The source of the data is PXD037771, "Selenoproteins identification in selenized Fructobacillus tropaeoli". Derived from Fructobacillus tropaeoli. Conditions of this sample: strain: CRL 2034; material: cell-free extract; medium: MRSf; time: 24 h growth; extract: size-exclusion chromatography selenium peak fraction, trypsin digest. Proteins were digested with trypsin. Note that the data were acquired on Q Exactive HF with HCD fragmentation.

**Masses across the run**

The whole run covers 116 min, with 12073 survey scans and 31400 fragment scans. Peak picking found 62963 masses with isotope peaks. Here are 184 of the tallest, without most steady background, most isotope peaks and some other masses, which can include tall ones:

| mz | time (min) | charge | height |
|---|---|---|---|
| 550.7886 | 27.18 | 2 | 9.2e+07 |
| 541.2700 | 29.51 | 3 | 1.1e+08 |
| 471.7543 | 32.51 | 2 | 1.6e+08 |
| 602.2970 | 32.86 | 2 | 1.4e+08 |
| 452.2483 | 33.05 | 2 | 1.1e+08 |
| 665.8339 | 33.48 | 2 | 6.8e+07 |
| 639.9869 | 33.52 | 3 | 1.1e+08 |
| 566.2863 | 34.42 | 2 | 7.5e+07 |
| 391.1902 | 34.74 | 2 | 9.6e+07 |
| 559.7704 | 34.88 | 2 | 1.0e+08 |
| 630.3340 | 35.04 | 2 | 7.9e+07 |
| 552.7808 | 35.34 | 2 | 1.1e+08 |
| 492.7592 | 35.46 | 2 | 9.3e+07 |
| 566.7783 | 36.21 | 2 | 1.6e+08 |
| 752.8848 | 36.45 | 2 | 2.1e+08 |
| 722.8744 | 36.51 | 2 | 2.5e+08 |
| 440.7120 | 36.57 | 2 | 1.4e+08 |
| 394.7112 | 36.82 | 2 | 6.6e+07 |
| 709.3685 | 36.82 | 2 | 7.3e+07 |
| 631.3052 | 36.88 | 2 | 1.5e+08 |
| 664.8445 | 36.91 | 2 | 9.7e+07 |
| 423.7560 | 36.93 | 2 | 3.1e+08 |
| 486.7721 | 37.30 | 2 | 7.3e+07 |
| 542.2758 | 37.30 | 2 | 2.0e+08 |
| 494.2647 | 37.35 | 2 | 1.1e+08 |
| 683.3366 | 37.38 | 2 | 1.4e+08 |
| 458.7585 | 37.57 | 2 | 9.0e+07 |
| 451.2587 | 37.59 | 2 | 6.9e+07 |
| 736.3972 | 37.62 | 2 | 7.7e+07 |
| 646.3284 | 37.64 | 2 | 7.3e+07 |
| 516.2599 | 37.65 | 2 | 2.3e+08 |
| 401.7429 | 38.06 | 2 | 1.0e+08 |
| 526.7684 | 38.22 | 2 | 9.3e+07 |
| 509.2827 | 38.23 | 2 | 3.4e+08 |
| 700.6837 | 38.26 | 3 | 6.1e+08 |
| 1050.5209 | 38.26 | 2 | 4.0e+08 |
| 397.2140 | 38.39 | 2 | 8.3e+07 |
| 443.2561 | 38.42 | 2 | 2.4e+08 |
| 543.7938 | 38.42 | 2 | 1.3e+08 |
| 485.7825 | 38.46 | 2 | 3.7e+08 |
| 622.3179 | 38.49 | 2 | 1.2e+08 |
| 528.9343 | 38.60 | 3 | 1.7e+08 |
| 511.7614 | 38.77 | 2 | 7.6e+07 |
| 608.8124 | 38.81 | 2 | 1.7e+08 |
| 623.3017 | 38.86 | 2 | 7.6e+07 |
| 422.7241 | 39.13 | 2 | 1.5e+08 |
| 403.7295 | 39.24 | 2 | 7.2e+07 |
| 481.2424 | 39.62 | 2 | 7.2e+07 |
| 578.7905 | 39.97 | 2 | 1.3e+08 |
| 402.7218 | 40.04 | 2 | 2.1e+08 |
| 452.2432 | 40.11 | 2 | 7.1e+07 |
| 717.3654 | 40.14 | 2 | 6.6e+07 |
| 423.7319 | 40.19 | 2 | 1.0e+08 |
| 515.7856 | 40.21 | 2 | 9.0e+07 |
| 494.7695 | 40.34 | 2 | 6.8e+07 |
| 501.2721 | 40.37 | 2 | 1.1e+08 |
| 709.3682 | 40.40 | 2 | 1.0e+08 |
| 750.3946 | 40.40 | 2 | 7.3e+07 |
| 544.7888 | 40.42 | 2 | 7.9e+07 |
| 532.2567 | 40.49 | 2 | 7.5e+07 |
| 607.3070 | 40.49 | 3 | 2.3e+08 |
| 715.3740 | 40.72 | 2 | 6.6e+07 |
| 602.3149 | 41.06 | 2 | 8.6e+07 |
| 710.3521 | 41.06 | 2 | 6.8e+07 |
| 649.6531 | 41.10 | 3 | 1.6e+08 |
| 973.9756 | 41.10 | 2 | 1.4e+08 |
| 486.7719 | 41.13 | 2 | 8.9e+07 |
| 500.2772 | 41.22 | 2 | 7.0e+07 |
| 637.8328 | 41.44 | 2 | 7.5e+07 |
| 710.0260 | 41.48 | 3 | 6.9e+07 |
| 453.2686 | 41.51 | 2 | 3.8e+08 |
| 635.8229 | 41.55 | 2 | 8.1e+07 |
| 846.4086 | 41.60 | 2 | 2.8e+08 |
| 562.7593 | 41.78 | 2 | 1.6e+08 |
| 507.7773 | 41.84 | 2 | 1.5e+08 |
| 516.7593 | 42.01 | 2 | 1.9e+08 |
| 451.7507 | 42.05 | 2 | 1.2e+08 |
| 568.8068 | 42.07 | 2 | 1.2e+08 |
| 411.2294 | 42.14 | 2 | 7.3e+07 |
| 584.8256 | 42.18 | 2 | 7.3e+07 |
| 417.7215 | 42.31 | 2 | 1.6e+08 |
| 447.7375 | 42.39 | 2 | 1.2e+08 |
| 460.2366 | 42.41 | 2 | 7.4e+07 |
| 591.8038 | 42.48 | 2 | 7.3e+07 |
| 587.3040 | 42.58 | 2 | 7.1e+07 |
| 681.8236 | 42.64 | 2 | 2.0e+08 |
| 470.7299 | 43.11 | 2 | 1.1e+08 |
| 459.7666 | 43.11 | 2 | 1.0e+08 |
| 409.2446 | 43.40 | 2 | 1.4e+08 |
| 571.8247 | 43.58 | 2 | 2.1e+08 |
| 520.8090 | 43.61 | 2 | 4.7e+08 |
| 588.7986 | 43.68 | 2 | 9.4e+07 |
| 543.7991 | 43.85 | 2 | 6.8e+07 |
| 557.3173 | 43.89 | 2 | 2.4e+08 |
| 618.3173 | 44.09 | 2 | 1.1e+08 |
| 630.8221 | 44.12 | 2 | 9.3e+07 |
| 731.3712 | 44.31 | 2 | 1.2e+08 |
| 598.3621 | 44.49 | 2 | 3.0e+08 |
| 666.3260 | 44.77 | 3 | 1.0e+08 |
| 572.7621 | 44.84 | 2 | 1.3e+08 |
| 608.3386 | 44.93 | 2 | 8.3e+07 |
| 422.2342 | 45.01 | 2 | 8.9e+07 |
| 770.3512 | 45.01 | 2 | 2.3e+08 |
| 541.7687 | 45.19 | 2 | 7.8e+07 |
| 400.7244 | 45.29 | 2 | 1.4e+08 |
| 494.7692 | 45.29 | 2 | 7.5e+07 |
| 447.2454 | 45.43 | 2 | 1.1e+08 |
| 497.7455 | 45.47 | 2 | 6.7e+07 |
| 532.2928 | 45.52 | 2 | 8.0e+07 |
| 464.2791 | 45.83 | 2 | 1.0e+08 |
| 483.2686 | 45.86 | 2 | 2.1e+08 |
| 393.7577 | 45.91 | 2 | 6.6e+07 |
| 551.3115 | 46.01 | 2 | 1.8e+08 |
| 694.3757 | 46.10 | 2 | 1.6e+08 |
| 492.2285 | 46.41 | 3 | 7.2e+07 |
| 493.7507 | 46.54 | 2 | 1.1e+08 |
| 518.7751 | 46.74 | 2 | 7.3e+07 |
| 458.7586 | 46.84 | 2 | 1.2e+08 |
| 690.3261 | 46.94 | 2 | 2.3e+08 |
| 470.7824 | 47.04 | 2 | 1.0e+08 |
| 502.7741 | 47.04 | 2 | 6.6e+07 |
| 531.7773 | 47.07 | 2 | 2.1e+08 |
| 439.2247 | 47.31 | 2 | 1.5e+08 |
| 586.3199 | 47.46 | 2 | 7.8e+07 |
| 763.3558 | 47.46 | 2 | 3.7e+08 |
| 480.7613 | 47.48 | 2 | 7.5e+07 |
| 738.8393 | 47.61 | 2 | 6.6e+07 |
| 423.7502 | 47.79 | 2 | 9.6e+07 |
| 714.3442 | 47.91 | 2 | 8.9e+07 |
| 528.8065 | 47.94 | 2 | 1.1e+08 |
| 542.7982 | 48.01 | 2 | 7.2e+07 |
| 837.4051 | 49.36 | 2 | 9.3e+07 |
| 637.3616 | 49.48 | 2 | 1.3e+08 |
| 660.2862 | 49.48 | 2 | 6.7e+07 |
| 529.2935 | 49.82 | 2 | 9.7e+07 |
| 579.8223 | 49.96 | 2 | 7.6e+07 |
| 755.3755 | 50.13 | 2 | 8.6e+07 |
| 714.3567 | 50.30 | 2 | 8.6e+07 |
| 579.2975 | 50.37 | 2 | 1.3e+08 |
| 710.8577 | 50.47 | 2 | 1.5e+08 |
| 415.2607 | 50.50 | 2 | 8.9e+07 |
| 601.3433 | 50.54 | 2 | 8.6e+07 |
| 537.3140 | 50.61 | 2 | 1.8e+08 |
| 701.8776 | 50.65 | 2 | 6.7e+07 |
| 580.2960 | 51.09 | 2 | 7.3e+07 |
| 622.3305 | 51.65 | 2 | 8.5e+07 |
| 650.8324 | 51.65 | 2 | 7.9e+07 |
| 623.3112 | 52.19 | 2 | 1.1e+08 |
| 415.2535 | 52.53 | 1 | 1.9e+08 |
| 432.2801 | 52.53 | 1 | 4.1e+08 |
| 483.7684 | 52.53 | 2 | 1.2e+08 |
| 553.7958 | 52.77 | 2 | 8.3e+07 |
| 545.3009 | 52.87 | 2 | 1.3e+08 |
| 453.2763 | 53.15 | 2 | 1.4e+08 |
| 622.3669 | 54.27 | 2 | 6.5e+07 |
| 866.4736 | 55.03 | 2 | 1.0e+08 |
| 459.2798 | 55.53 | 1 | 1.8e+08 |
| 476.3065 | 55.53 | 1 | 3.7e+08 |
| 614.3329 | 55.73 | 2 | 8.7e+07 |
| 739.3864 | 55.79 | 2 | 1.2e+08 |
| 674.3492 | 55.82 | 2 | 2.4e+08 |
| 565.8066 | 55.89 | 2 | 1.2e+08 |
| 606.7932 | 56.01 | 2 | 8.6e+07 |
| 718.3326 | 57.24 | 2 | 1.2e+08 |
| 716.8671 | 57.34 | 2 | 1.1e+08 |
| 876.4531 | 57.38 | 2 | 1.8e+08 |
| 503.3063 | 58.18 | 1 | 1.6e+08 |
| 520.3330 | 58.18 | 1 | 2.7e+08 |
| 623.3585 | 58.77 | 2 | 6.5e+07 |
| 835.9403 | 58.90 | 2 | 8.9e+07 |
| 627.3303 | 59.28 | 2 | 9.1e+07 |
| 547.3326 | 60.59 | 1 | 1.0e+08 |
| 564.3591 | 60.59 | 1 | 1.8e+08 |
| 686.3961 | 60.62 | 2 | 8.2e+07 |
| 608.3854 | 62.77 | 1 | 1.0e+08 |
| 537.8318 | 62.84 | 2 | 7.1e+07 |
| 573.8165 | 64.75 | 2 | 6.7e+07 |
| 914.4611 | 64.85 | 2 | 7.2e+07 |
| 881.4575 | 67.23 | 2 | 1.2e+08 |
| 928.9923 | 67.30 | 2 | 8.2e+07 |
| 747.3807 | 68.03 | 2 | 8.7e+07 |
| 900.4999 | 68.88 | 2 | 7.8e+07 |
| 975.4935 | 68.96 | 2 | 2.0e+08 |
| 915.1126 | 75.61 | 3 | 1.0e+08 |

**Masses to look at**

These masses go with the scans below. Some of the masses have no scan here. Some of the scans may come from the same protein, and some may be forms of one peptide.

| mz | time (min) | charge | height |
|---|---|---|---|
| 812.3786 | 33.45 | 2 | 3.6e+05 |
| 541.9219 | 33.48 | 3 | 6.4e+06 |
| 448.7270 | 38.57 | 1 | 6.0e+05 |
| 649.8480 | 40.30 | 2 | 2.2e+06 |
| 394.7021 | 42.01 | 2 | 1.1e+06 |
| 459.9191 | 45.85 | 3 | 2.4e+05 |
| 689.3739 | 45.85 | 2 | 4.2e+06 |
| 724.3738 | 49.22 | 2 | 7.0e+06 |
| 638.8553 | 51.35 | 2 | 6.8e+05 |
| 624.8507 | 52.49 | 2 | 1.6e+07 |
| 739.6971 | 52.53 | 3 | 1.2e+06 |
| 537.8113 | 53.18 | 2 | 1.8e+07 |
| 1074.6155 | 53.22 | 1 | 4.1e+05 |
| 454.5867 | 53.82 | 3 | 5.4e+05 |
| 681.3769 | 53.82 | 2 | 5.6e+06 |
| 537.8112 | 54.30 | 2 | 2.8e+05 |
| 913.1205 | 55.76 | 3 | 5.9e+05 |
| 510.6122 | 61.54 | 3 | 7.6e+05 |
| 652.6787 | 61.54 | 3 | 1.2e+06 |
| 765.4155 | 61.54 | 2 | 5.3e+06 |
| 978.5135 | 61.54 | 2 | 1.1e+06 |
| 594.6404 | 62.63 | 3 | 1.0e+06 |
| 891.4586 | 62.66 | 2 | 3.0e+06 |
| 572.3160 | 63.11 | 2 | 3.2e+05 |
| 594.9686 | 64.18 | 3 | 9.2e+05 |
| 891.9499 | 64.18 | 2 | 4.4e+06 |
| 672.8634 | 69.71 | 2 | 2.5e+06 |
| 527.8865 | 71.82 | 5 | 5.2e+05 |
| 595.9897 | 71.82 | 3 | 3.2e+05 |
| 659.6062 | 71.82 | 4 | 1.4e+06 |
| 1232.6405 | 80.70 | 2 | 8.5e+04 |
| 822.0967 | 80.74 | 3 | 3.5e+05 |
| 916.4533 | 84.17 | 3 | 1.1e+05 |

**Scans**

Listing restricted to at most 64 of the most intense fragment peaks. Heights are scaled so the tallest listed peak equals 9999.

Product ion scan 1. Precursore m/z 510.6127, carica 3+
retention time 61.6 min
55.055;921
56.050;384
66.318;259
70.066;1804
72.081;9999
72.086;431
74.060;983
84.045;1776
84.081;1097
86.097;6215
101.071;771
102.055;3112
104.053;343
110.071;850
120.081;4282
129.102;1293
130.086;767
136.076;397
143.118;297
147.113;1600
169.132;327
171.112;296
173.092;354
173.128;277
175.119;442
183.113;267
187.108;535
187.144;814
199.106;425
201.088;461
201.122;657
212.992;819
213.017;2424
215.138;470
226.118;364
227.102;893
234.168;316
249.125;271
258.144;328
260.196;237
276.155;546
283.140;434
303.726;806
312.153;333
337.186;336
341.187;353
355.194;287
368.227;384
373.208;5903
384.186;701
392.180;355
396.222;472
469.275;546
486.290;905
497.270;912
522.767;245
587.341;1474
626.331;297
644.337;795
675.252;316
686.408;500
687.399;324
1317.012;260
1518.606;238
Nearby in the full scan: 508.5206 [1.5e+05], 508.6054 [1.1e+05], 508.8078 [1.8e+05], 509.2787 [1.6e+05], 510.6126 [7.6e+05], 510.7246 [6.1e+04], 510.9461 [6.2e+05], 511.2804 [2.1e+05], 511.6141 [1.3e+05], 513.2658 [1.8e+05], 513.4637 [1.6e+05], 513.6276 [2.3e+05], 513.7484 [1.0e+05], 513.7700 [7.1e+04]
Annotated peaks: 147.113 y1, 74.060 y1++, 276.155 y2, 373.208 y3, 187.108 y3++, 486.290 y4, 587.341 y5, 686.408 y6, 199.106 b2, 384.186 b4, 497.270 b5, 644.337 b6, 129.102 y1-H2O, 130.086 y1-NH3, 258.144 y2-H2O, 355.194 y3-H2O, 626.331 b6-H2O, 171.112 a2, 469.275 a5, 173.092 internal-AE-CO, 173.128 internal-VT-CO, 183.113 internal-VT-H2O, 187.144 internal-TL-CO, 201.088 internal-AE, 201.122 internal-VT, 215.138 internal-TL, 226.118 internal-PQ, 227.102 internal-PE, 283.140 internal-PQG, 396.222 internal-PQGI, 70.066 immonium P, 72.081 immonium V, 84.045 immonium E-H2O, 84.081 immonium K-NH3, 86.097 immonium L/I, 101.071 immonium Q, 102.055 immonium E, 120.081 immonium F
Ranking:
* TPQGIFAEVTLPEK, confident
Protein: rRNA methylase (FTRO_0060190, A0A3F3HGV6)

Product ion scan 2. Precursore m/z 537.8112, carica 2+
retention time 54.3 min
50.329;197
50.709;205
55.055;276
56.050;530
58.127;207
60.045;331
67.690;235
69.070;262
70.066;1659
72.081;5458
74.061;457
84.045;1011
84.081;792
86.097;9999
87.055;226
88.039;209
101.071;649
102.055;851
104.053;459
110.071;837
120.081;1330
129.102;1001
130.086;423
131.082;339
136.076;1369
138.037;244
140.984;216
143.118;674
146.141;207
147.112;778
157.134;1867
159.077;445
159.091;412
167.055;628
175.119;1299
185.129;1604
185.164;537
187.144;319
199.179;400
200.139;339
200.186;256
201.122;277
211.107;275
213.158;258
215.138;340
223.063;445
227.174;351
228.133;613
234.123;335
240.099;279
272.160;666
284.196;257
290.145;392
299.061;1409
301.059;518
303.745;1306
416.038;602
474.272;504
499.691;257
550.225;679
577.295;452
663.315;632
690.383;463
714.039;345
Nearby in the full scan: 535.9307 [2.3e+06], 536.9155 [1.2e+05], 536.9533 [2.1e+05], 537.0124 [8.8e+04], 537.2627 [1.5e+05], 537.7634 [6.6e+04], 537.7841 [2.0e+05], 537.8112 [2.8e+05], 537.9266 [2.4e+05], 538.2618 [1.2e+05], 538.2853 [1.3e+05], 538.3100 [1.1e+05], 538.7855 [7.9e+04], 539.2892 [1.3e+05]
Annotated peaks: 175.119 y1, 290.145 y2, 577.295 y5, 690.383 y6, 159.077 b2, 272.160 b3, 74.061 a1, 131.082 a2, 284.196 internal-GIL, 60.045 immonium S, 72.081 immonium V, 86.097 immonium L/I, 88.039 immonium D
Ranking:
* TGILLVTSDR, confident
Protein: ATP synthase gamma chain (atpG, A0A3F3HCD2)

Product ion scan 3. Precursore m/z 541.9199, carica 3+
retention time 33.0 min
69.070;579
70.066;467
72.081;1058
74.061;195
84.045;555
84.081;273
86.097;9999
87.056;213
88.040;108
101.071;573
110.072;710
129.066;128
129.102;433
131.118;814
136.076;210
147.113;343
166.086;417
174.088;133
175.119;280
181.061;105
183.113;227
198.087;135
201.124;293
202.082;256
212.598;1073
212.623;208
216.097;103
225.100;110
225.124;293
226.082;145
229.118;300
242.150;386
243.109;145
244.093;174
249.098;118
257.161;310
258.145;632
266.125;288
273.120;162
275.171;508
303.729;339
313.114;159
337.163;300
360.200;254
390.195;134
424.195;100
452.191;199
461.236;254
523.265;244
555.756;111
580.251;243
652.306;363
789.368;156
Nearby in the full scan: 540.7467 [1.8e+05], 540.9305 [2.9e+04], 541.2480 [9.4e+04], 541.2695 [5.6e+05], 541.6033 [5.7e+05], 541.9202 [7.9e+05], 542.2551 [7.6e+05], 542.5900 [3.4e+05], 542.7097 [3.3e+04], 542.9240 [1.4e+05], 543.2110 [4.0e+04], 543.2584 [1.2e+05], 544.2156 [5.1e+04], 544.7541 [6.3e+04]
Annotated peaks: 175.119 y1, 360.200 y3, 523.265 y4, 652.306 y5, 789.368 y6, 555.756 y9++, 242.150 b2, 225.124 b2-NH3, 174.088 internal-NS-CO, 202.082 internal-NS, 243.109 internal-QN, 273.120 internal-NSA, 74.061 immonium T, 84.045 immonium E-H2O, 86.097 immonium L/I, 87.056 immonium N, 101.071 immonium Q, 110.072 immonium H, 136.076 immonium Y
Ranking:
* IQNSATGYHEYANR, confident
Protein: ATP synthase gamma chain (atpG, A0A3F3HCD2)

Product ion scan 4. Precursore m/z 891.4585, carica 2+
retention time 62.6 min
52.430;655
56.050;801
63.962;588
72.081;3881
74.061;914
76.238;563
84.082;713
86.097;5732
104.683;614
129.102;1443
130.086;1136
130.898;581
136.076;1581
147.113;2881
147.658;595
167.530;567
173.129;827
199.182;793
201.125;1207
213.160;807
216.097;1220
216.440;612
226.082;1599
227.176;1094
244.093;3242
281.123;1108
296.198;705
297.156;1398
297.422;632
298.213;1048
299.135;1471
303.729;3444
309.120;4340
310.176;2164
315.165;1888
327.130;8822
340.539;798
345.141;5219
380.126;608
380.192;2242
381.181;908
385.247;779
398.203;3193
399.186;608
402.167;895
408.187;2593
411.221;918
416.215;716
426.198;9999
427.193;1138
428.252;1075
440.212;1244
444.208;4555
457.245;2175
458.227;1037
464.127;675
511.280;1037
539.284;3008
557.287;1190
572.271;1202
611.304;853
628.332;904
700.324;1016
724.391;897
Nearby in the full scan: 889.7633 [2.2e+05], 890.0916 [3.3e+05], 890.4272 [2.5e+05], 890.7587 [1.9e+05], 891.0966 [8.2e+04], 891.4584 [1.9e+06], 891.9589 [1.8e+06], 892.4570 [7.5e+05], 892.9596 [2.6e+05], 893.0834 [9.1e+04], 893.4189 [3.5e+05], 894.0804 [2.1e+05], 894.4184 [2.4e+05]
Annotated peaks: 147.113 y1, 310.176 y2, 457.245 y3, 572.271 y4, 700.324 y6, 244.093 b2, 345.141 b3, 444.208 b4, 129.102 y1-H2O, 130.086 y1-NH3, 427.193 y8-H2O++, 226.082 b2-H2O, 327.130 b3-H2O, 426.198 b4-H2O, 539.284 b5-H2O, 724.391 b7-NH3, 216.097 a2, 416.215 a4, 173.129 internal-TV-CO, 199.182 internal-IL-CO, 201.125 internal-TV, 213.160 internal-VI, 227.176 internal-IL, 297.156 internal-NTV-H2O, 298.213 internal-ILA, 315.165 internal-NTV, 428.252 internal-NTVI, 72.081 immonium V, 74.061 immonium T, 84.082 immonium K-NH3, 86.097 immonium L/I, 136.076 immonium Y
Ranking:
* ENTVILAIGGNGADFYK, confident
Protein: ATP synthase gamma chain (atpG, A0A3F3HCD2)

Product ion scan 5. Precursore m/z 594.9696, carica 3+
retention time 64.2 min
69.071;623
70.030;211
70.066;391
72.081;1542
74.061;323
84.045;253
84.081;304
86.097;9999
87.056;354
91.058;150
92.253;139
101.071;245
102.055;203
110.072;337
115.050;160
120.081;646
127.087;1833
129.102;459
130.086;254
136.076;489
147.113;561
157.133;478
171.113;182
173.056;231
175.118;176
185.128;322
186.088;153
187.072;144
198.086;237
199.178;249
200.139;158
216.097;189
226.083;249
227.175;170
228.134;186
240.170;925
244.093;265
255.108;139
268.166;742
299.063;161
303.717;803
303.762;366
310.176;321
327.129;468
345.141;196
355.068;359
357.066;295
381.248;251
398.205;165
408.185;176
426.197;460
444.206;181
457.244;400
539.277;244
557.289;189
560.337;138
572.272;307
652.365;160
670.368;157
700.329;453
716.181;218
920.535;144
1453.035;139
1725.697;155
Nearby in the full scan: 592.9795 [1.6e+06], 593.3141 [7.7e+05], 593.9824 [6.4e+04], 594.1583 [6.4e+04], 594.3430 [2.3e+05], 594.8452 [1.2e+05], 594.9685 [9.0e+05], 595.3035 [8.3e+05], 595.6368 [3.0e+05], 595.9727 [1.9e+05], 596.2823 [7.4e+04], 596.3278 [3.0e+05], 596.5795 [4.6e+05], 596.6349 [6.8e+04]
Compared with scan 4, this peptide measures about 0.98 Da heavier. The peaks in common include that scan's b2, b3, b4, y1, y2, y3, y4 and y6.
Annotated peaks: 147.113 y1, 74.061 y1++, 310.176 y2, 457.244 y3, 572.272 y4, 700.329 y6, 408.185 y7++, 244.093 b2, 345.141 b3, 444.206 b4, 557.289 b5, 670.368 b6, 129.102 y1-H2O, 130.086 y1-NH3, 226.083 b2-H2O, 327.129 b3-H2O, 426.197 b4-H2O, 539.277 b5-H2O, 652.365 b6-H2O, 102.055 a1, 216.097 a2, 115.050 internal-GG, 157.133 internal-LA-CO, 171.113 internal-IG, 173.056 internal-GN[Deamidated], 185.128 internal-LA, 187.072 internal-AD, 227.175 internal-IL, 228.134 internal-IGG, 72.081 immonium V, 84.045 immonium E-H2O, 84.081 immonium K-NH3, 86.097 immonium L/I, 87.056 immonium N, 120.081 immonium F, 136.076 immonium Y
Ranking:
* ENTVILAIGGN[Deamidated]GADFYK, probable
Protein: ATP synthase gamma chain (atpG, A0A3F3HCD2)

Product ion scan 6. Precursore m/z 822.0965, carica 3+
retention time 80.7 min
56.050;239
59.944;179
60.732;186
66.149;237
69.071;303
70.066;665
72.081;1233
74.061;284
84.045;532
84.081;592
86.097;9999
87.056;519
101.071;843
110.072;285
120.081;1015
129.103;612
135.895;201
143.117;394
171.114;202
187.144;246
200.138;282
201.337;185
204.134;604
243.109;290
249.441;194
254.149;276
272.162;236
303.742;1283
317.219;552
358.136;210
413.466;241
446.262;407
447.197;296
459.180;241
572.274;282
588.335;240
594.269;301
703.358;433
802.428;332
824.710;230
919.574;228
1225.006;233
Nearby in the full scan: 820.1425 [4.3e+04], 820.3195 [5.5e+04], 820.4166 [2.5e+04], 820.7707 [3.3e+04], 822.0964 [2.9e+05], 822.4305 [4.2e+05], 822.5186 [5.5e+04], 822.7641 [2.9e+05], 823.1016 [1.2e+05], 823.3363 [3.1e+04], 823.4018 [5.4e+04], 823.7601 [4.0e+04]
Annotated peaks: 74.061 y1++, 204.134 y2, 317.219 y3, 446.262 y4, 588.335 y6, 703.358 y7, 802.428 y8, 447.197 b4, 594.269 b5, 129.103 y1-H2O, 143.117 internal-GI-CO, 171.114 internal-GI, 243.109 internal-QN, 254.149 internal-LTG-H2O, 272.162 internal-LTG, 358.136 internal-DQN, 459.180 internal-TDQN, 72.081 immonium V, 84.045 immonium E-H2O, 84.081 immonium K-NH3, 86.097 immonium L/I, 87.056 immonium N, 101.071 immonium Q, 120.081 immonium F
Ranking:
* FGQNFLTDQNILTGIVDAAELGK, probable
Protein: Ribosomal RNA small subunit methyltransferase A (ksgA, A0A3F3HDX8)

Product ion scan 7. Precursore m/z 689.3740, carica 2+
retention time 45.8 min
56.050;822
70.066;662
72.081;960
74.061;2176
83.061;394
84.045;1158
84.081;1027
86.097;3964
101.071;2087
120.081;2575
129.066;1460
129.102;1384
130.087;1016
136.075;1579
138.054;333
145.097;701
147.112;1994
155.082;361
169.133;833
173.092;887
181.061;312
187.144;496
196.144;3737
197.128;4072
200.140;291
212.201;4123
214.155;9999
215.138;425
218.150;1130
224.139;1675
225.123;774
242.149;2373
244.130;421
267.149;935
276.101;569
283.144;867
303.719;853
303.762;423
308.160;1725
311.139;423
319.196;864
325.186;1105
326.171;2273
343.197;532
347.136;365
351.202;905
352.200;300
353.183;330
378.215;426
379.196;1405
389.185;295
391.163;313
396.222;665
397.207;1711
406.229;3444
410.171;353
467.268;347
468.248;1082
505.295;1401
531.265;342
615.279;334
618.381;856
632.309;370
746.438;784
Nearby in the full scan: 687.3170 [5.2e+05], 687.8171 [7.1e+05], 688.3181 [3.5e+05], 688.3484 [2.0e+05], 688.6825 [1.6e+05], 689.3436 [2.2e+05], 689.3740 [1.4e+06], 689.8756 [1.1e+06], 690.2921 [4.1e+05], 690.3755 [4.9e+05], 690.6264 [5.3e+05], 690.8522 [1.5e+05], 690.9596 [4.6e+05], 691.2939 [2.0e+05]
Annotated peaks: 147.112 y1, 218.150 y2, 319.196 y3, 406.229 y4, 505.295 y5, 618.381 y6, 746.438 y7, 242.149 b2, 343.197 b3, 632.309 b6, 129.102 y1-H2O, 130.087 y1-NH3, 200.140 y2-H2O, 224.139 b2-H2O, 225.123 b2-NH3, 325.186 b3-H2O, 326.171 b3-NH3, 396.222 b4-H2O, 397.207 b4-NH3, 468.248 b5-NH3, 615.279 b6-NH3, 101.071 a1, 214.155 a2, 145.097 internal-TA-CO, 155.082 internal-TA-H2O, 173.092 internal-TA, 187.144 internal-IT-CO, 197.128 internal-IT-H2O, 215.138 internal-IT, 244.130 internal-TAA, 276.101 internal-M[Oxidation]Q, 347.136 internal-AM[Oxidation]Q, 389.185 internal-M[Oxidation]QL, 391.163 internal-TAAM[Oxidation], 72.081 immonium V, 74.061 immonium T, 84.045 immonium Q-NH3, 84.081 immonium K-NH3, 86.097 immonium L/I
Ranking:
* QITAAM[Oxidation]QLVSTAK, confident
Protein: ATP synthase gamma chain (atpG, A0A3F3HCD2)

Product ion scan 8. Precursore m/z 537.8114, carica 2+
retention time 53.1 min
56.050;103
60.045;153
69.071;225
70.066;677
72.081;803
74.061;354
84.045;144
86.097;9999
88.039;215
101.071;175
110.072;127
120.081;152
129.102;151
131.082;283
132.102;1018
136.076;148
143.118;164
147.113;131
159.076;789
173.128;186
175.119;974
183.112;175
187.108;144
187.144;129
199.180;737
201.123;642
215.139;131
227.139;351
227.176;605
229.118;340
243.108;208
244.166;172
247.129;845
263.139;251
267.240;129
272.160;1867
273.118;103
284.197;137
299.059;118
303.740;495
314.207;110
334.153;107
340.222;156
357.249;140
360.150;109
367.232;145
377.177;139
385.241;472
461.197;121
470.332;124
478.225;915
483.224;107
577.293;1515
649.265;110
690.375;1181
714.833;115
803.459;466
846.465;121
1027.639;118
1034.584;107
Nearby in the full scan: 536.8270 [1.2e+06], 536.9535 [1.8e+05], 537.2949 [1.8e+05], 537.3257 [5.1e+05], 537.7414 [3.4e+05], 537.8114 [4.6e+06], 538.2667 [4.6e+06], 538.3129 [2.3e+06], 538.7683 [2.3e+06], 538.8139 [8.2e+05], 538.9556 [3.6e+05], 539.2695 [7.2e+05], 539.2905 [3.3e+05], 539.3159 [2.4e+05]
Same precursor as scan 2. Recurring here: scan 2's b2, b3, y1, y5 and y6.
Annotated peaks: 175.119 y1, 377.177 y3, 478.225 y4, 577.293 y5, 690.375 y6, 803.459 y7, 159.076 b2, 272.160 b3, 385.241 b4, 273.118 y2-NH3, 360.150 y3-NH3, 461.197 y4-NH3, 367.232 b4-H2O, 74.061 a1, 131.082 a2, 244.166 a3, 357.249 a4, 173.128 internal-VT-CO, 183.112 internal-VT-H2O, 199.180 internal-IL-CO, 201.123 internal-VT, 227.176 internal-IL, 284.197 internal-GIL, 314.207 internal-LVT, 60.045 immonium S, 72.081 immonium V, 86.097 immonium L/I, 88.039 immonium D
Ranking:
* TGILLVTSDR, confident
Protein: ATP synthase gamma chain (atpG, A0A3F3HCD2)

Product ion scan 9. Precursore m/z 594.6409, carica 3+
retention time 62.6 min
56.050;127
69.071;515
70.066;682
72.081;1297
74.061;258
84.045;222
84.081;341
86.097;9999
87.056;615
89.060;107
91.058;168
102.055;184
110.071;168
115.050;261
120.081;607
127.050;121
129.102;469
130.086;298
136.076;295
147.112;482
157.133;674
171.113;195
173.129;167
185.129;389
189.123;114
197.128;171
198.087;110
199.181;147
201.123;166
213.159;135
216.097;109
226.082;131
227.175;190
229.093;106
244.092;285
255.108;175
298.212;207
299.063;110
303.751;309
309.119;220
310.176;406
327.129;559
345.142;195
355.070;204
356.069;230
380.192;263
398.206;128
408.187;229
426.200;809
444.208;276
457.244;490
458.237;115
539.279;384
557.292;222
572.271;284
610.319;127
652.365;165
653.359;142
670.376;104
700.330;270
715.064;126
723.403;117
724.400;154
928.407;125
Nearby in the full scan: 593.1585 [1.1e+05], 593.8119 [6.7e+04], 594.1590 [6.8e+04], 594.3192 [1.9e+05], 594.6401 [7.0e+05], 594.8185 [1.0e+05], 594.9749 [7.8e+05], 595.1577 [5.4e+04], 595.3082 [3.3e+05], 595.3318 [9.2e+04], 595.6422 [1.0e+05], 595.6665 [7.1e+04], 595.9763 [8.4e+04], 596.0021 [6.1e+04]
Same neutral mass as scan 4, in a different charge state and at about the same time. Recurring here: that scan's b2, b3, b4, y1, y2, y3, y4 and y6.
Annotated peaks: 147.112 y1, 74.061 y1++, 310.176 y2, 457.244 y3, 572.271 y4, 700.330 y6, 928.407 y9, 244.092 b2, 345.142 b3, 444.208 b4, 557.292 b5, 670.376 b6, 129.102 y1-H2O, 130.086 y1-NH3, 226.082 b2-H2O, 327.129 b3-H2O, 426.200 b4-H2O, 539.279 b5-H2O, 652.365 b6-H2O, 723.403 b7-H2O, 102.055 a1, 216.097 a2, 115.050 internal-GG, 157.133 internal-LA-CO, 171.113 internal-IG, 173.129 internal-TV-CO, 185.129 internal-LA, 199.181 internal-IL-CO, 201.123 internal-TV, 213.159 internal-VI, 227.175 internal-IL, 229.093 internal-GGN, 298.212 internal-ILA, 72.081 immonium V, 84.045 immonium E-H2O, 84.081 immonium K-NH3, 86.097 immonium L/I, 87.056 immonium N, 120.081 immonium F, 136.076 immonium Y
Ranking:
* ENTVILAIGGNGADFYK, confident
Protein: ATP synthase gamma chain (atpG, A0A3F3HCD2)

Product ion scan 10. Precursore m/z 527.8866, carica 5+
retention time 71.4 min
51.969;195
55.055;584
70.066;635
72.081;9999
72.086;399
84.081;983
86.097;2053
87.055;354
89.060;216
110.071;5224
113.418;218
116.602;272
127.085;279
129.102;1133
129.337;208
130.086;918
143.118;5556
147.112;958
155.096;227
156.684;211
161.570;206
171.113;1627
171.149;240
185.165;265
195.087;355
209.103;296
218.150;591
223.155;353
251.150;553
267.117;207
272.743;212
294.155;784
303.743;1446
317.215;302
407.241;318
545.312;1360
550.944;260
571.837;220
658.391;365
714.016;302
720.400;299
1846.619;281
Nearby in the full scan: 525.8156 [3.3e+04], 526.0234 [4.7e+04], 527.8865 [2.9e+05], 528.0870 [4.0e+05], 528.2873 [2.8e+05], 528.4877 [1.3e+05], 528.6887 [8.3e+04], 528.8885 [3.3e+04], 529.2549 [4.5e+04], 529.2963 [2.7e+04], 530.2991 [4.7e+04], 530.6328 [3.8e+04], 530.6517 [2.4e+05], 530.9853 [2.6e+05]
Annotated peaks: 147.112 y1, 218.150 y2, 317.215 y3, 545.312 y5, 658.391 y6, 171.113 b2, 129.102 y1-H2O, 130.086 y1-NH3, 143.118 a2, 195.087 internal-GH, 209.103 internal-AH, 223.155 internal-HL-CO, 251.150 internal-HL, 294.155 internal-VGH, 407.241 internal-VGHL, 70.066 immonium P, 72.081 immonium V, 84.081 immonium K-NH3, 86.097 immonium L/I, 87.055 immonium N, 110.071 immonium H
Ranking:
* AVVGHLIEAHVLDNVDSAHLPMVAK, probable
Protein: ATP synthase gamma chain (atpG, A0A3F3HCD2)

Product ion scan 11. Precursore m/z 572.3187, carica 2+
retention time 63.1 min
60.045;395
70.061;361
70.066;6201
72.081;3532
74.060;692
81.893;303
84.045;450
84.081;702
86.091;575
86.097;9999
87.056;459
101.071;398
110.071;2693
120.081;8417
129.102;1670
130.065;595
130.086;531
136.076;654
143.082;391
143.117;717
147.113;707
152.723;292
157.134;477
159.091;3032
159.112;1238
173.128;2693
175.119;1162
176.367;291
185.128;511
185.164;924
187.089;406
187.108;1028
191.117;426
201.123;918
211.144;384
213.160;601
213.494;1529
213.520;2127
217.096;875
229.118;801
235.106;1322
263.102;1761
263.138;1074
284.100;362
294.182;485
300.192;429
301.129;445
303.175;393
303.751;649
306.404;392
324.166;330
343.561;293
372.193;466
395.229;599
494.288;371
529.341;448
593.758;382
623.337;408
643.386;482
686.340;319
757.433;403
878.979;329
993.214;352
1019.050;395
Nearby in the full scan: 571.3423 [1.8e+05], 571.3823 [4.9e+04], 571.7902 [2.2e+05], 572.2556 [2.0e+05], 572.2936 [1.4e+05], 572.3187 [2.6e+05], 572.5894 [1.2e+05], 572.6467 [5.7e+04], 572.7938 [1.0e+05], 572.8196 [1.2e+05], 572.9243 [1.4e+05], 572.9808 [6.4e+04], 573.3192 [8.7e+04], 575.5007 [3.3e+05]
Annotated peaks: 175.119 y1, 303.175 y2, 529.341 y4, 643.386 y5, 757.433 y6, 201.123 b2, 60.045 a1, 173.128 a2, 84.045 immonium Q-NH3, 86.097 immonium L/I, 87.056 immonium N, 101.071 immonium Q, 159.091 immonium W
Ranking:
* SLWNNLLQR, confident
Protein: Ribosomal RNA small subunit methyltransferase A (ksgA, A0A3F3HDX8)

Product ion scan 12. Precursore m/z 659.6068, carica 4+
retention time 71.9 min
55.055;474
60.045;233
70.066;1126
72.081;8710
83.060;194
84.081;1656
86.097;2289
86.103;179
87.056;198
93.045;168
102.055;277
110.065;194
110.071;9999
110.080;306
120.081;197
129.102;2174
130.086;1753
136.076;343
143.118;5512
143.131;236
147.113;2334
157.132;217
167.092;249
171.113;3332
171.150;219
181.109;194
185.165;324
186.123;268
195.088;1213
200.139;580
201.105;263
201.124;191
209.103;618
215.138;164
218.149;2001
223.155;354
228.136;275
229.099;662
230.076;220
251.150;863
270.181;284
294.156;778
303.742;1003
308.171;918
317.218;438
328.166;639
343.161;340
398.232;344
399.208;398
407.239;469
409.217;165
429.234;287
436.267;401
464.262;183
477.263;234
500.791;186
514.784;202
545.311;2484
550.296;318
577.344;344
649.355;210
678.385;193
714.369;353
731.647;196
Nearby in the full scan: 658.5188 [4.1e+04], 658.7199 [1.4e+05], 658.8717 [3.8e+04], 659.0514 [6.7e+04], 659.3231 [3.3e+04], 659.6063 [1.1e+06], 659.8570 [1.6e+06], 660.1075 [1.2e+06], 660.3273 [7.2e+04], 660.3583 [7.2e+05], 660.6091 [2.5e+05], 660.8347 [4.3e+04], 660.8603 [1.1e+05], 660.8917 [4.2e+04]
The same neutral mass as scan 10, in a different charge state and at about the same time. The peaks in common include that scan's b2, y1, y2, y3 and y5.
Annotated peaks: 147.113 y1, 218.149 y2, 317.218 y3, 545.311 y5, 398.232 y7++, 477.263 y9++, 171.113 b2, 270.181 b3, 464.262 b5, 577.344 b6, 129.102 y1-H2O, 130.086 y1-NH3, 200.139 y2-H2O, 201.124 y2-NH3, 143.118 a2, 436.267 a5, 167.092 internal-GH-CO, 181.109 internal-AH-CO, 195.088 internal-GH, 201.105 internal-PM-CO, 209.103 internal-AH, 223.155 internal-HL-CO, 229.099 internal-PM, 230.076 internal-DN, 251.150 internal-HL, 294.156 internal-VGH, 308.171 internal-GHL, 328.166 internal-PMV, 343.161 internal-LDN, 399.208 internal-PMVA, 407.239 internal-VGHL, 409.217 internal-SAHL, 60.045 immonium S, 70.066 immonium P, 72.081 immonium V, 84.081 immonium K-NH3, 86.097 immonium L/I, 87.056 immonium N, 102.055 immonium E, 110.071 immonium H
Ranking:
* AVVGHLIEAHVLDNVDSAHLPMVAK, probable
Protein: ATP synthase gamma chain (atpG, A0A3F3HCD2)

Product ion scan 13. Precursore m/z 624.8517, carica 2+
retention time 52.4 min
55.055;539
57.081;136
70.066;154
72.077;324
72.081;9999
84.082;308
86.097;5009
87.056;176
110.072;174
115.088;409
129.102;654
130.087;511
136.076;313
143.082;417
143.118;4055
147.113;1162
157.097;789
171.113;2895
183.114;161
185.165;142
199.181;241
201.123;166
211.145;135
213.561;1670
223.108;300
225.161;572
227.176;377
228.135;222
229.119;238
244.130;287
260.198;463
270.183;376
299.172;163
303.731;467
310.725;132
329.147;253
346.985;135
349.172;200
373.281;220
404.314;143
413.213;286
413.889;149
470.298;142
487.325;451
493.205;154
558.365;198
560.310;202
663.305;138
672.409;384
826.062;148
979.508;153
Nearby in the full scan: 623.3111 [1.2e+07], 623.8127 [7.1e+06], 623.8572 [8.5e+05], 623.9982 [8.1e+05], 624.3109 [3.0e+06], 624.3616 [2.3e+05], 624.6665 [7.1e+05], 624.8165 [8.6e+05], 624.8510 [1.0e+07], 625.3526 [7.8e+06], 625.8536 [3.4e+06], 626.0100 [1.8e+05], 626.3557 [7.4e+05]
Annotated peaks: 147.113 y1, 260.198 y2, 373.281 y3, 487.325 y4, 558.365 y5, 672.409 y6, 979.508 y9, 171.113 b2, 270.183 b3, 129.102 y1-H2O, 130.087 y1-NH3, 470.298 y4-NH3, 143.118 a2, 157.097 internal-VG, 199.181 internal-II-CO, 227.176 internal-II, 228.135 internal-NI, 244.130 internal-VGS, 299.172 internal-ANI, 413.213 internal-NANI, 72.081 immonium V, 84.082 immonium K-NH3, 86.097 immonium L/I, 87.056 immonium N, 136.076 immonium Y
Ranking:
* GLVGSYNANIIK, confident
Protein: ATP synthase gamma chain (atpG, A0A3F3HCD2)

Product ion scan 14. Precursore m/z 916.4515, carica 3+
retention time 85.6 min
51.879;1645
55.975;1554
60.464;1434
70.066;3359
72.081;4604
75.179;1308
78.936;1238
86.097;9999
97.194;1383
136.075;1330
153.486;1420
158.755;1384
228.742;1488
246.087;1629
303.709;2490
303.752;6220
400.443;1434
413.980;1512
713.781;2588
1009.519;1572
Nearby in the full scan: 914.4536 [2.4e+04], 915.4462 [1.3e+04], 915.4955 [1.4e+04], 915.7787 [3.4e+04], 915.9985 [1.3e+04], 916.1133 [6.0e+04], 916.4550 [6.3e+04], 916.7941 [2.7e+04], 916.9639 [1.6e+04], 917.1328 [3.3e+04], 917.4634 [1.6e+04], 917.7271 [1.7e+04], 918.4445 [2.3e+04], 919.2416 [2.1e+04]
Annotated peaks: none made
Ranking: no reliable match

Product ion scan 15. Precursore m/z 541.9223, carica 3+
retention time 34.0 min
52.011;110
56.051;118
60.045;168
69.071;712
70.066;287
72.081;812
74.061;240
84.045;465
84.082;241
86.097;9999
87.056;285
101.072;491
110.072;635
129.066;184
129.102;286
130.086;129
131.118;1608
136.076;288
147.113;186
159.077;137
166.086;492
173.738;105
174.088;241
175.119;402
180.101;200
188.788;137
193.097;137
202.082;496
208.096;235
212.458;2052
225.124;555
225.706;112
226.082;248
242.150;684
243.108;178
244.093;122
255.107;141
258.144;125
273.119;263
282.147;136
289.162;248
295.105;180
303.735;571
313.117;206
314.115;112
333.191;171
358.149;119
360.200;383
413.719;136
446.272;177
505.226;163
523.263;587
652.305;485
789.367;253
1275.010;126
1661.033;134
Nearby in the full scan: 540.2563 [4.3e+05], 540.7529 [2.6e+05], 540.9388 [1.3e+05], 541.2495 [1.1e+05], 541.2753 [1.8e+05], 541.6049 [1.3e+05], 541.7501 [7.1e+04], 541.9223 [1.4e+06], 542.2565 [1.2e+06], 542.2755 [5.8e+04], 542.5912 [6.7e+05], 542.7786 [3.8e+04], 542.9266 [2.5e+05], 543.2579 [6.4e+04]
The same precursor as scan 3. Recurring here: scan 3's b2, y1, y3, y4, y5 and y6.
Annotated peaks: 175.119 y1, 289.162 y2, 360.200 y3, 523.263 y4, 652.305 y5, 789.367 y6, 505.226 y8++, 242.150 b2, 225.124 b2-NH3, 159.077 internal-SA, 174.088 internal-NS-CO, 202.082 internal-NS, 243.108 internal-QN, 255.107 internal-NSA-H2O, 273.119 internal-NSA, 358.149 internal-GYH, 60.045 immonium S, 74.061 immonium T, 84.045 immonium E-H2O, 86.097 immonium L/I, 87.056 immonium N, 101.072 immonium Q, 110.072 immonium H, 136.076 immonium Y
Ranking:
* IQNSATGYHEYANR, confident
Protein: ATP synthase gamma chain (atpG, A0A3F3HCD2)

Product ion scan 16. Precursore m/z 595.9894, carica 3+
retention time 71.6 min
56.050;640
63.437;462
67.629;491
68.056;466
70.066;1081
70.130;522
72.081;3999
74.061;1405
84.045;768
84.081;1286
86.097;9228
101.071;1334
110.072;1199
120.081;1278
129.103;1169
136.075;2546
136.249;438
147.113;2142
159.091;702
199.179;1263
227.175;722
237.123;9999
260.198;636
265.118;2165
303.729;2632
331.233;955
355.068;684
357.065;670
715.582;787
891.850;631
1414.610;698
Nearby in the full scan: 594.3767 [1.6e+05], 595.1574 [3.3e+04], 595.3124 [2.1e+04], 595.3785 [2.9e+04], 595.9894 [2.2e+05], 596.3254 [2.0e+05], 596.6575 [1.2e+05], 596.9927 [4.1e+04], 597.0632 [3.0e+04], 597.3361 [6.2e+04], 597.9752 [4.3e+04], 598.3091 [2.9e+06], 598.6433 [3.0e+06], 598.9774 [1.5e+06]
Annotated peaks: 147.113 y1, 74.061 y1++, 260.198 y2, 331.233 y3, 265.118 b2, 129.103 y1-H2O, 237.123 a2, 199.179 internal-LL-CO, 227.175 internal-LL, 72.081 immonium V, 84.045 immonium E-H2O, 84.081 immonium K-NH3, 86.097 immonium L/I, 101.071 immonium Q, 110.072 immonium H, 136.075 immonium Y, 159.091 immonium W
Ranking:
* TYLLDGWHLVQEAIK, probable
Protein: rRNA methylase (FTRO_0060190, A0A3F3HGV6)

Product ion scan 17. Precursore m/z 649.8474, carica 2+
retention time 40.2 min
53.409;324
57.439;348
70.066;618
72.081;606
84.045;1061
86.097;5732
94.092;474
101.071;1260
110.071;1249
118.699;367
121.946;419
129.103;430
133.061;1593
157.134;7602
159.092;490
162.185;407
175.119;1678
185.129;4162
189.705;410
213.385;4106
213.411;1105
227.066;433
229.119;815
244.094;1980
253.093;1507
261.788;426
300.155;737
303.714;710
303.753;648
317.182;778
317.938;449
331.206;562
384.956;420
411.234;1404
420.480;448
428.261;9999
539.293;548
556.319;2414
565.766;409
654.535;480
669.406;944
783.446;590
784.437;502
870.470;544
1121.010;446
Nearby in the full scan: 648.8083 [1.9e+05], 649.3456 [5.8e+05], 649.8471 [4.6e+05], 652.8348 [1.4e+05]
Annotated peaks: 175.119 y1, 331.206 y3, 428.261 y4, 556.319 y5, 669.406 y6, 783.446 y7, 870.470 y8, 185.129 b2, 300.155 b3, 411.234 y4-NH3, 539.293 y5-NH3, 157.134 a2, 229.119 internal-LD, 244.094 internal-DQ, 70.066 immonium P, 72.081 immonium V, 84.045 immonium Q-NH3, 86.097 immonium L/I, 101.071 immonium Q
Ranking:
* ALDQSNIQPGVR selected as M+1, confident
Protein: Ribosomal RNA small subunit methyltransferase A (ksgA, A0A3F3HDX8)

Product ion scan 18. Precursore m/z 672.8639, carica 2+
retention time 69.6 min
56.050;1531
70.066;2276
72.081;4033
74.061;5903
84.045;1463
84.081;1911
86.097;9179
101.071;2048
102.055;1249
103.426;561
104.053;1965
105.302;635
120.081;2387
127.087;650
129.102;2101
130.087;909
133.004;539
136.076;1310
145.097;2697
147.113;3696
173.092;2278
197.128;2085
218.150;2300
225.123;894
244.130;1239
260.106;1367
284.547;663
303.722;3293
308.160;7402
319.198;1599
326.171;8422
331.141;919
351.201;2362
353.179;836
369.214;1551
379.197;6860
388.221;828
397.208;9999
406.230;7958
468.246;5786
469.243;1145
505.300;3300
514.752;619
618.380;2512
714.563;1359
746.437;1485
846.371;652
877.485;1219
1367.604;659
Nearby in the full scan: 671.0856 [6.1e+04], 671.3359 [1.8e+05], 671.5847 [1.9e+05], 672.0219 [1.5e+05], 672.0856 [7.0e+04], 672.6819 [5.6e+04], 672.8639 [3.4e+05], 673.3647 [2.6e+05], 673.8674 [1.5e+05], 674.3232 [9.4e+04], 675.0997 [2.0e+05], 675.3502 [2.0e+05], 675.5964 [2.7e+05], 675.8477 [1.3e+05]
Relative to scan 7, the neutral mass is about 33.02 Da lighter. The peaks in common include scan 7's y1, y2, y3, y4, y5, y6 and y7.
Annotated peaks: 147.113 y1, 218.150 y2, 319.198 y3, 406.230 y4, 505.300 y5, 618.380 y6, 746.437 y7, 877.485 y8, 225.123 b2, 326.171 b3, 397.208 b4, 468.246 b5, 129.102 y1-H2O, 130.087 y1-NH3, 388.221 y4-H2O, 308.160 b3-H2O, 379.197 b4-H2O, 84.045 a1, 197.128 a2, 369.214 a4, 145.097 internal-TA-CO, 173.092 internal-TA, 244.130 internal-TAA, 260.106 internal-MQ, 331.141 internal-AMQ, 72.081 immonium V, 74.061 immonium T, 84.081 immonium K-NH3, 86.097 immonium L/I, 101.071 immonium Q, 104.053 immonium M
Ranking:
* [Gln->pyro-Glu]-QITAAMQLVSTAK, confident
Protein: ATP synthase gamma chain (atpG, A0A3F3HCD2)

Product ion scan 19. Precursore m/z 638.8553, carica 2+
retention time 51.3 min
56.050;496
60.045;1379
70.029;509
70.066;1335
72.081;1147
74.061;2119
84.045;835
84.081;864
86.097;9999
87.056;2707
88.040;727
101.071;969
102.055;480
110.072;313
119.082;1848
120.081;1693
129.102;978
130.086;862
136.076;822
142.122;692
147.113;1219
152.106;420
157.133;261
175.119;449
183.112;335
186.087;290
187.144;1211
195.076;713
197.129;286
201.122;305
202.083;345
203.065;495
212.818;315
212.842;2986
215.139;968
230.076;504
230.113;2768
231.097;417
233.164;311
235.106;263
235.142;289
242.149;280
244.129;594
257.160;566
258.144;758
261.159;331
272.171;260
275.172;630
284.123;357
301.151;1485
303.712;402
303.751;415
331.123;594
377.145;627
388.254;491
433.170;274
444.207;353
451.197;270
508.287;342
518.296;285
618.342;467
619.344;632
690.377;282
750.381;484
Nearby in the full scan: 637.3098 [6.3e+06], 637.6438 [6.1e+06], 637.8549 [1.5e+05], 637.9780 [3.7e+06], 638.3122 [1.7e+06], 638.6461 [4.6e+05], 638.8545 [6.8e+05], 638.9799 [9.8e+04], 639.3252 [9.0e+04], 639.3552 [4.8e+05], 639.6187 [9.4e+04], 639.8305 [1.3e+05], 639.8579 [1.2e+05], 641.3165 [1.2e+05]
Annotated peaks: 175.119 y1, 508.287 y4, 750.381 y6, 230.113 b2, 301.151 b3, 284.123 b3-NH3, 74.061 a1, 84.045 immonium Q-NH3, 86.097 immonium L/I, 87.056 immonium N, 101.071 immonium Q, 136.076 immonium Y
Ranking:
* TQAILNQYGLR, probable
Protein: Ribosomal RNA small subunit methyltransferase A (ksgA, A0A3F3HDX8)

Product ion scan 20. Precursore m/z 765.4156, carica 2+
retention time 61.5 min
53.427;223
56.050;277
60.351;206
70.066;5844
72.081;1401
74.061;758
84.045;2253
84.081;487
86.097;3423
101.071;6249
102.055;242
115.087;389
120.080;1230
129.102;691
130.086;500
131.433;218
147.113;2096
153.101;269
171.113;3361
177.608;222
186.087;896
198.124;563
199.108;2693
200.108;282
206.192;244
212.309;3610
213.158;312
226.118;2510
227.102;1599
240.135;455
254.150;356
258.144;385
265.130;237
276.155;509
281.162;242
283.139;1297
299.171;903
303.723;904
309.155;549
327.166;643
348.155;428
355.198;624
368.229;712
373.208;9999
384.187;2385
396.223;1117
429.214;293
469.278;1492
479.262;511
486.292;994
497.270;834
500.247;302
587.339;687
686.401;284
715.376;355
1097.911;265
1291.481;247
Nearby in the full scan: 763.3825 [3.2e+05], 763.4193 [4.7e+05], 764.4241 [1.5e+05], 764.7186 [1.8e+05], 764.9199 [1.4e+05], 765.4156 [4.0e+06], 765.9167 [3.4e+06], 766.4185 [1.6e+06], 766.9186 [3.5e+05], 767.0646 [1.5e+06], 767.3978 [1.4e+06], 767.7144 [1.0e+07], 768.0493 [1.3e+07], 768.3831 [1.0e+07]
The same neutral mass as scan 1, in a different charge state and at about the same time. Recurring here: scan 1's b4, b5, y1, y2, y3, y4, y5 and y6.
Annotated peaks: 147.113 y1, 276.155 y2, 373.208 y3, 486.292 y4, 587.339 y5, 686.401 y6, 199.108 b2, 327.166 b3, 384.187 b4, 497.270 b5, 715.376 b7, 129.102 y1-H2O, 130.086 y1-NH3, 258.144 y2-H2O, 355.198 y3-H2O, 309.155 b3-H2O, 479.262 b5-H2O, 74.061 a1, 171.113 a2, 299.171 a3, 469.278 a5, 186.087 internal-QG, 198.124 internal-PQ-CO, 226.118 internal-PQ, 227.102 internal-PE, 283.139 internal-PQG, 348.155 internal-FAE, 396.223 internal-PQGI, 70.066 immonium P, 72.081 immonium V, 84.045 immonium E-H2O, 84.081 immonium K-NH3, 86.097 immonium L/I, 101.071 immonium Q, 102.055 immonium E, 120.080 immonium F
Ranking:
* TPQGIFAEVTLPEK, confident
Protein: rRNA methylase (FTRO_0060190, A0A3F3HGV6)

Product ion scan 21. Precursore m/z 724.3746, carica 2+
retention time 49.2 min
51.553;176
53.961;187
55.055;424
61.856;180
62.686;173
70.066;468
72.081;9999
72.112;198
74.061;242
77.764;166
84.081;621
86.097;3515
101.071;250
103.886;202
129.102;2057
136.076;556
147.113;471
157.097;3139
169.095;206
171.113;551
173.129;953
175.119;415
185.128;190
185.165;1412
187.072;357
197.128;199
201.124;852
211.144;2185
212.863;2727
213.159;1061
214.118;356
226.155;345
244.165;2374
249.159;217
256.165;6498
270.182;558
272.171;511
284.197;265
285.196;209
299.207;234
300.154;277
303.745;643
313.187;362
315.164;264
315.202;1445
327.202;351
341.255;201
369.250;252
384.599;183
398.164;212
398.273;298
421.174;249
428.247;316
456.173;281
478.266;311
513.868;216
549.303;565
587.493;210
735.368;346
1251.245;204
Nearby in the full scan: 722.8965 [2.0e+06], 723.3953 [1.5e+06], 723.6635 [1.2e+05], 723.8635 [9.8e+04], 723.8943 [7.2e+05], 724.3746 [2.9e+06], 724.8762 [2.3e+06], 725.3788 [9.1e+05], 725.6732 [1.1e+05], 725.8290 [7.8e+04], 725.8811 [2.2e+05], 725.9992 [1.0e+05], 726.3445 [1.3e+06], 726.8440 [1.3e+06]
Annotated peaks: 147.113 y1, 244.165 y2, 315.202 y3, 478.266 y4, 549.303 y5, 735.368 y7, 157.097 b2, 256.165 b3, 369.250 b4, 226.155 y2-H2O, 129.102 a2, 341.255 a4, 169.095 internal-AP, 171.113 internal-LG, 185.165 internal-VL-CO, 187.072 internal-GE, 213.159 internal-VL, 270.182 internal-VLG, 300.154 internal-LGE, 421.174 internal-ADAY, 70.066 immonium P, 72.081 immonium V, 74.061 immonium T, 84.081 immonium K-NH3, 86.097 immonium L/I, 136.076 immonium Y
Ranking:
* GVVLGEGTADAYAPK, confident
Protein: rRNA methylase (FTRO_0060190, A0A3F3HGV6)

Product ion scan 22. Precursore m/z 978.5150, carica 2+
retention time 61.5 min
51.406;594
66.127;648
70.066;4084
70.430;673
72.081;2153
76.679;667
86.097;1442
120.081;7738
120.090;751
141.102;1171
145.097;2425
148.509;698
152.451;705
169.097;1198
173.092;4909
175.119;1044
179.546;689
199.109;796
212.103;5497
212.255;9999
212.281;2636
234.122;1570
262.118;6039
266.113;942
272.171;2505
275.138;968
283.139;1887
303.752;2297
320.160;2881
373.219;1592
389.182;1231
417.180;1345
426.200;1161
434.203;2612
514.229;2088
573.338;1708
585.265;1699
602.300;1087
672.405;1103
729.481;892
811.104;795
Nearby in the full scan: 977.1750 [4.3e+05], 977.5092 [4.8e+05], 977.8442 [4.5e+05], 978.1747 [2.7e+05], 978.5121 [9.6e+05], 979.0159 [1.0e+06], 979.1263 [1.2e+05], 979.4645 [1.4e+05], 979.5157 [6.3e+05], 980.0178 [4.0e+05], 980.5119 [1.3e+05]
Annotated peaks: 175.119 y1, 272.171 y2, 373.219 y3, 573.338 y5, 672.405 y6, 173.092 b2, 320.160 b3, 434.203 b4, 417.180 b4-NH3, 514.229 b5-NH3, 585.265 b6-NH3, 145.097 a2, 141.102 internal-PA-CO, 169.097 internal-PA, 199.109 internal-TP, 212.103 internal-NP, 234.122 internal-FN-CO, 262.118 internal-FN, 283.139 internal-NPA, 426.200 internal-PNVD, 70.066 immonium P, 72.081 immonium V, 86.097 immonium L/I, 120.081 immonium F
Ranking:
* TAFNPAPNVDSAVVSLTPR, confident
Protein: Ribosomal RNA small subunit methyltransferase A (ksgA, A0A3F3HDX8)

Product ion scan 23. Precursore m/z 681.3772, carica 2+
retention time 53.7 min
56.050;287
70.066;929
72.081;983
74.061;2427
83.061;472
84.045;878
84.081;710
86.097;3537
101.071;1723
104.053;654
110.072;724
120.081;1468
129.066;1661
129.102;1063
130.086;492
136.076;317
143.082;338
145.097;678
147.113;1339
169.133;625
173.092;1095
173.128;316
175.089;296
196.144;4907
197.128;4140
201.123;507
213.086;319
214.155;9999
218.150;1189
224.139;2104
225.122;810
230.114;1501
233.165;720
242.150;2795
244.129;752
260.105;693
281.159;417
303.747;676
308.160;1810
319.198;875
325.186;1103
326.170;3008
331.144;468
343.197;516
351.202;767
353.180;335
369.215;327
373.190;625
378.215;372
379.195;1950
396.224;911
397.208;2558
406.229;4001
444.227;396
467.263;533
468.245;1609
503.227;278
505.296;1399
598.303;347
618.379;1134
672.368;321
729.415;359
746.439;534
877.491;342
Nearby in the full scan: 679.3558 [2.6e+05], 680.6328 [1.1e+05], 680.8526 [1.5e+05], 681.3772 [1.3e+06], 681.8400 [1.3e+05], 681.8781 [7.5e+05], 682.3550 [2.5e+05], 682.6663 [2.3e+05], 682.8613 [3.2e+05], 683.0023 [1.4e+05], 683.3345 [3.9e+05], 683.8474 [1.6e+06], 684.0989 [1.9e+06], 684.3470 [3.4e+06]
Relative to scan 7, the neutral mass is about 15.99 Da lighter. The peaks in common include that scan's b3, y1, y2, y3, y4, y5, y6 and y7.
Annotated peaks: 147.113 y1, 218.150 y2, 319.198 y3, 406.229 y4, 505.296 y5, 618.379 y6, 746.439 y7, 242.150 b2, 343.197 b3, 129.102 y1-H2O, 130.086 y1-NH3, 201.123 y2-NH3, 729.415 y7-NH3, 224.139 b2-H2O, 225.122 b2-NH3, 325.186 b3-H2O, 326.170 b3-NH3, 396.224 b4-H2O, 397.208 b4-NH3, 467.263 b5-H2O, 468.245 b5-NH3, 598.303 b6-H2O, 101.071 a1, 214.155 a2, 672.368 p-H2O++, 143.082 internal-AA, 145.097 internal-TA-CO, 173.092 internal-TA, 244.129 internal-TAA, 260.105 internal-MQ, 331.144 internal-AMQ, 373.190 internal-MQL, 444.227 internal-AMQL, 72.081 immonium V, 74.061 immonium T, 84.045 immonium Q-NH3, 84.081 immonium K-NH3, 86.097 immonium L/I, 104.053 immonium M
Ranking:
* QITAAMQLVSTAK, confident
Protein: ATP synthase gamma chain (atpG, A0A3F3HCD2)

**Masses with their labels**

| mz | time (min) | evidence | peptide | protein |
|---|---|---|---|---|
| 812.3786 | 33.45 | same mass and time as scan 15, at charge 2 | IQNSATGYHEYANR | atpG |
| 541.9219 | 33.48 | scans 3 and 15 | IQNSATGYHEYANR | atpG |
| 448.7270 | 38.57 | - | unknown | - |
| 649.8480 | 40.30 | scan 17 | ALDQSNIQPGVR selected as M+1 | ksgA |
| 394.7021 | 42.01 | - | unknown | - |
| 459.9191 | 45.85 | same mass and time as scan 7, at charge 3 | QITAAM[Oxidation]QLVSTAK | atpG |
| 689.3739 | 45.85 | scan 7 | QITAAM[Oxidation]QLVSTAK | atpG |
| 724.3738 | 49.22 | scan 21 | GVVLGEGTADAYAPK | rRNA methylase (A0A3F3HGV6) |
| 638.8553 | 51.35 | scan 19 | TQAILNQYGLR | ksgA |
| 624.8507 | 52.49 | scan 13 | GLVGSYNANIIK | atpG |
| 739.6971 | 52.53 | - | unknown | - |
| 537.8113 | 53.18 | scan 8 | TGILLVTSDR | atpG |
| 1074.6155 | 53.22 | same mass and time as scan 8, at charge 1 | TGILLVTSDR | atpG |
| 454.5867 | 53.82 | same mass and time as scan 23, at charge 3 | QITAAMQLVSTAK | atpG |
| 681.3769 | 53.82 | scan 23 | QITAAMQLVSTAK | atpG |
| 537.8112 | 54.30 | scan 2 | TGILLVTSDR | atpG |
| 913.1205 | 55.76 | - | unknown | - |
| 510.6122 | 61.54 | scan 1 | TPQGIFAEVTLPEK | rRNA methylase (A0A3F3HGV6) |
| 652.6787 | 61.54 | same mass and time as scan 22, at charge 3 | TAFNPAPNVDSAVVSLTPR | ksgA |
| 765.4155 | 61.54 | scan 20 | TPQGIFAEVTLPEK | rRNA methylase (A0A3F3HGV6) |
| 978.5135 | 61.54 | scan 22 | TAFNPAPNVDSAVVSLTPR | ksgA |
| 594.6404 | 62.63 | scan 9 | ENTVILAIGGNGADFYK | atpG |
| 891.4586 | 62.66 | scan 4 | ENTVILAIGGNGADFYK | atpG |
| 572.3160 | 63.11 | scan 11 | SLWNNLLQR | ksgA |
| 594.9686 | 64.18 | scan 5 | ENTVILAIGGN[Deamidated]GADFYK | atpG |
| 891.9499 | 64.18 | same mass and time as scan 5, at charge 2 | ENTVILAIGGN[Deamidated]GADFYK | atpG |
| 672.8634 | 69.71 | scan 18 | [Gln->pyro-Glu]-QITAAMQLVSTAK | atpG |
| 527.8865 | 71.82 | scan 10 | AVVGHLIEAHVLDNVDSAHLPMVAK | atpG |
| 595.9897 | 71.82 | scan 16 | TYLLDGWHLVQEAIK | rRNA methylase (A0A3F3HGV6) |
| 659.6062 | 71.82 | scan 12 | AVVGHLIEAHVLDNVDSAHLPMVAK | atpG |
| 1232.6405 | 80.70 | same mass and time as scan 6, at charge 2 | FGQNFLTDQNILTGIVDAAELGK | ksgA |
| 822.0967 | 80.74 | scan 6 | FGQNFLTDQNILTGIVDAAELGK | ksgA |
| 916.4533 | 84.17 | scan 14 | unknown | - |

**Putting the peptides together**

- Scans 1, 16, 20 and 21: 3 peptides of rRNA methylase (FTRO_0060190, A0A3F3HGV6). These scans cover residues 29-43, 87-100 and 138-152 of its 257 residues.
- Scans 2, 3, 4, 5, 7, 8, 9, 10, 12, 13, 15, 18 and 23: 6 peptides of ATP synthase gamma chain (atpG, A0A3F3HCD2). These scans cover residues 19-31, 35-48, 51-75, 81-102 and 116-132 of its 303 residues.
- Scans 6, 11, 17, 19 and 22: 5 peptides of Ribosomal RNA small subunit methyltransferase A (ksgA, A0A3F3HDX8). These scans cover residues 13-23, 28-50, 195-213, 239-247 and 261-272 of its 296 residues.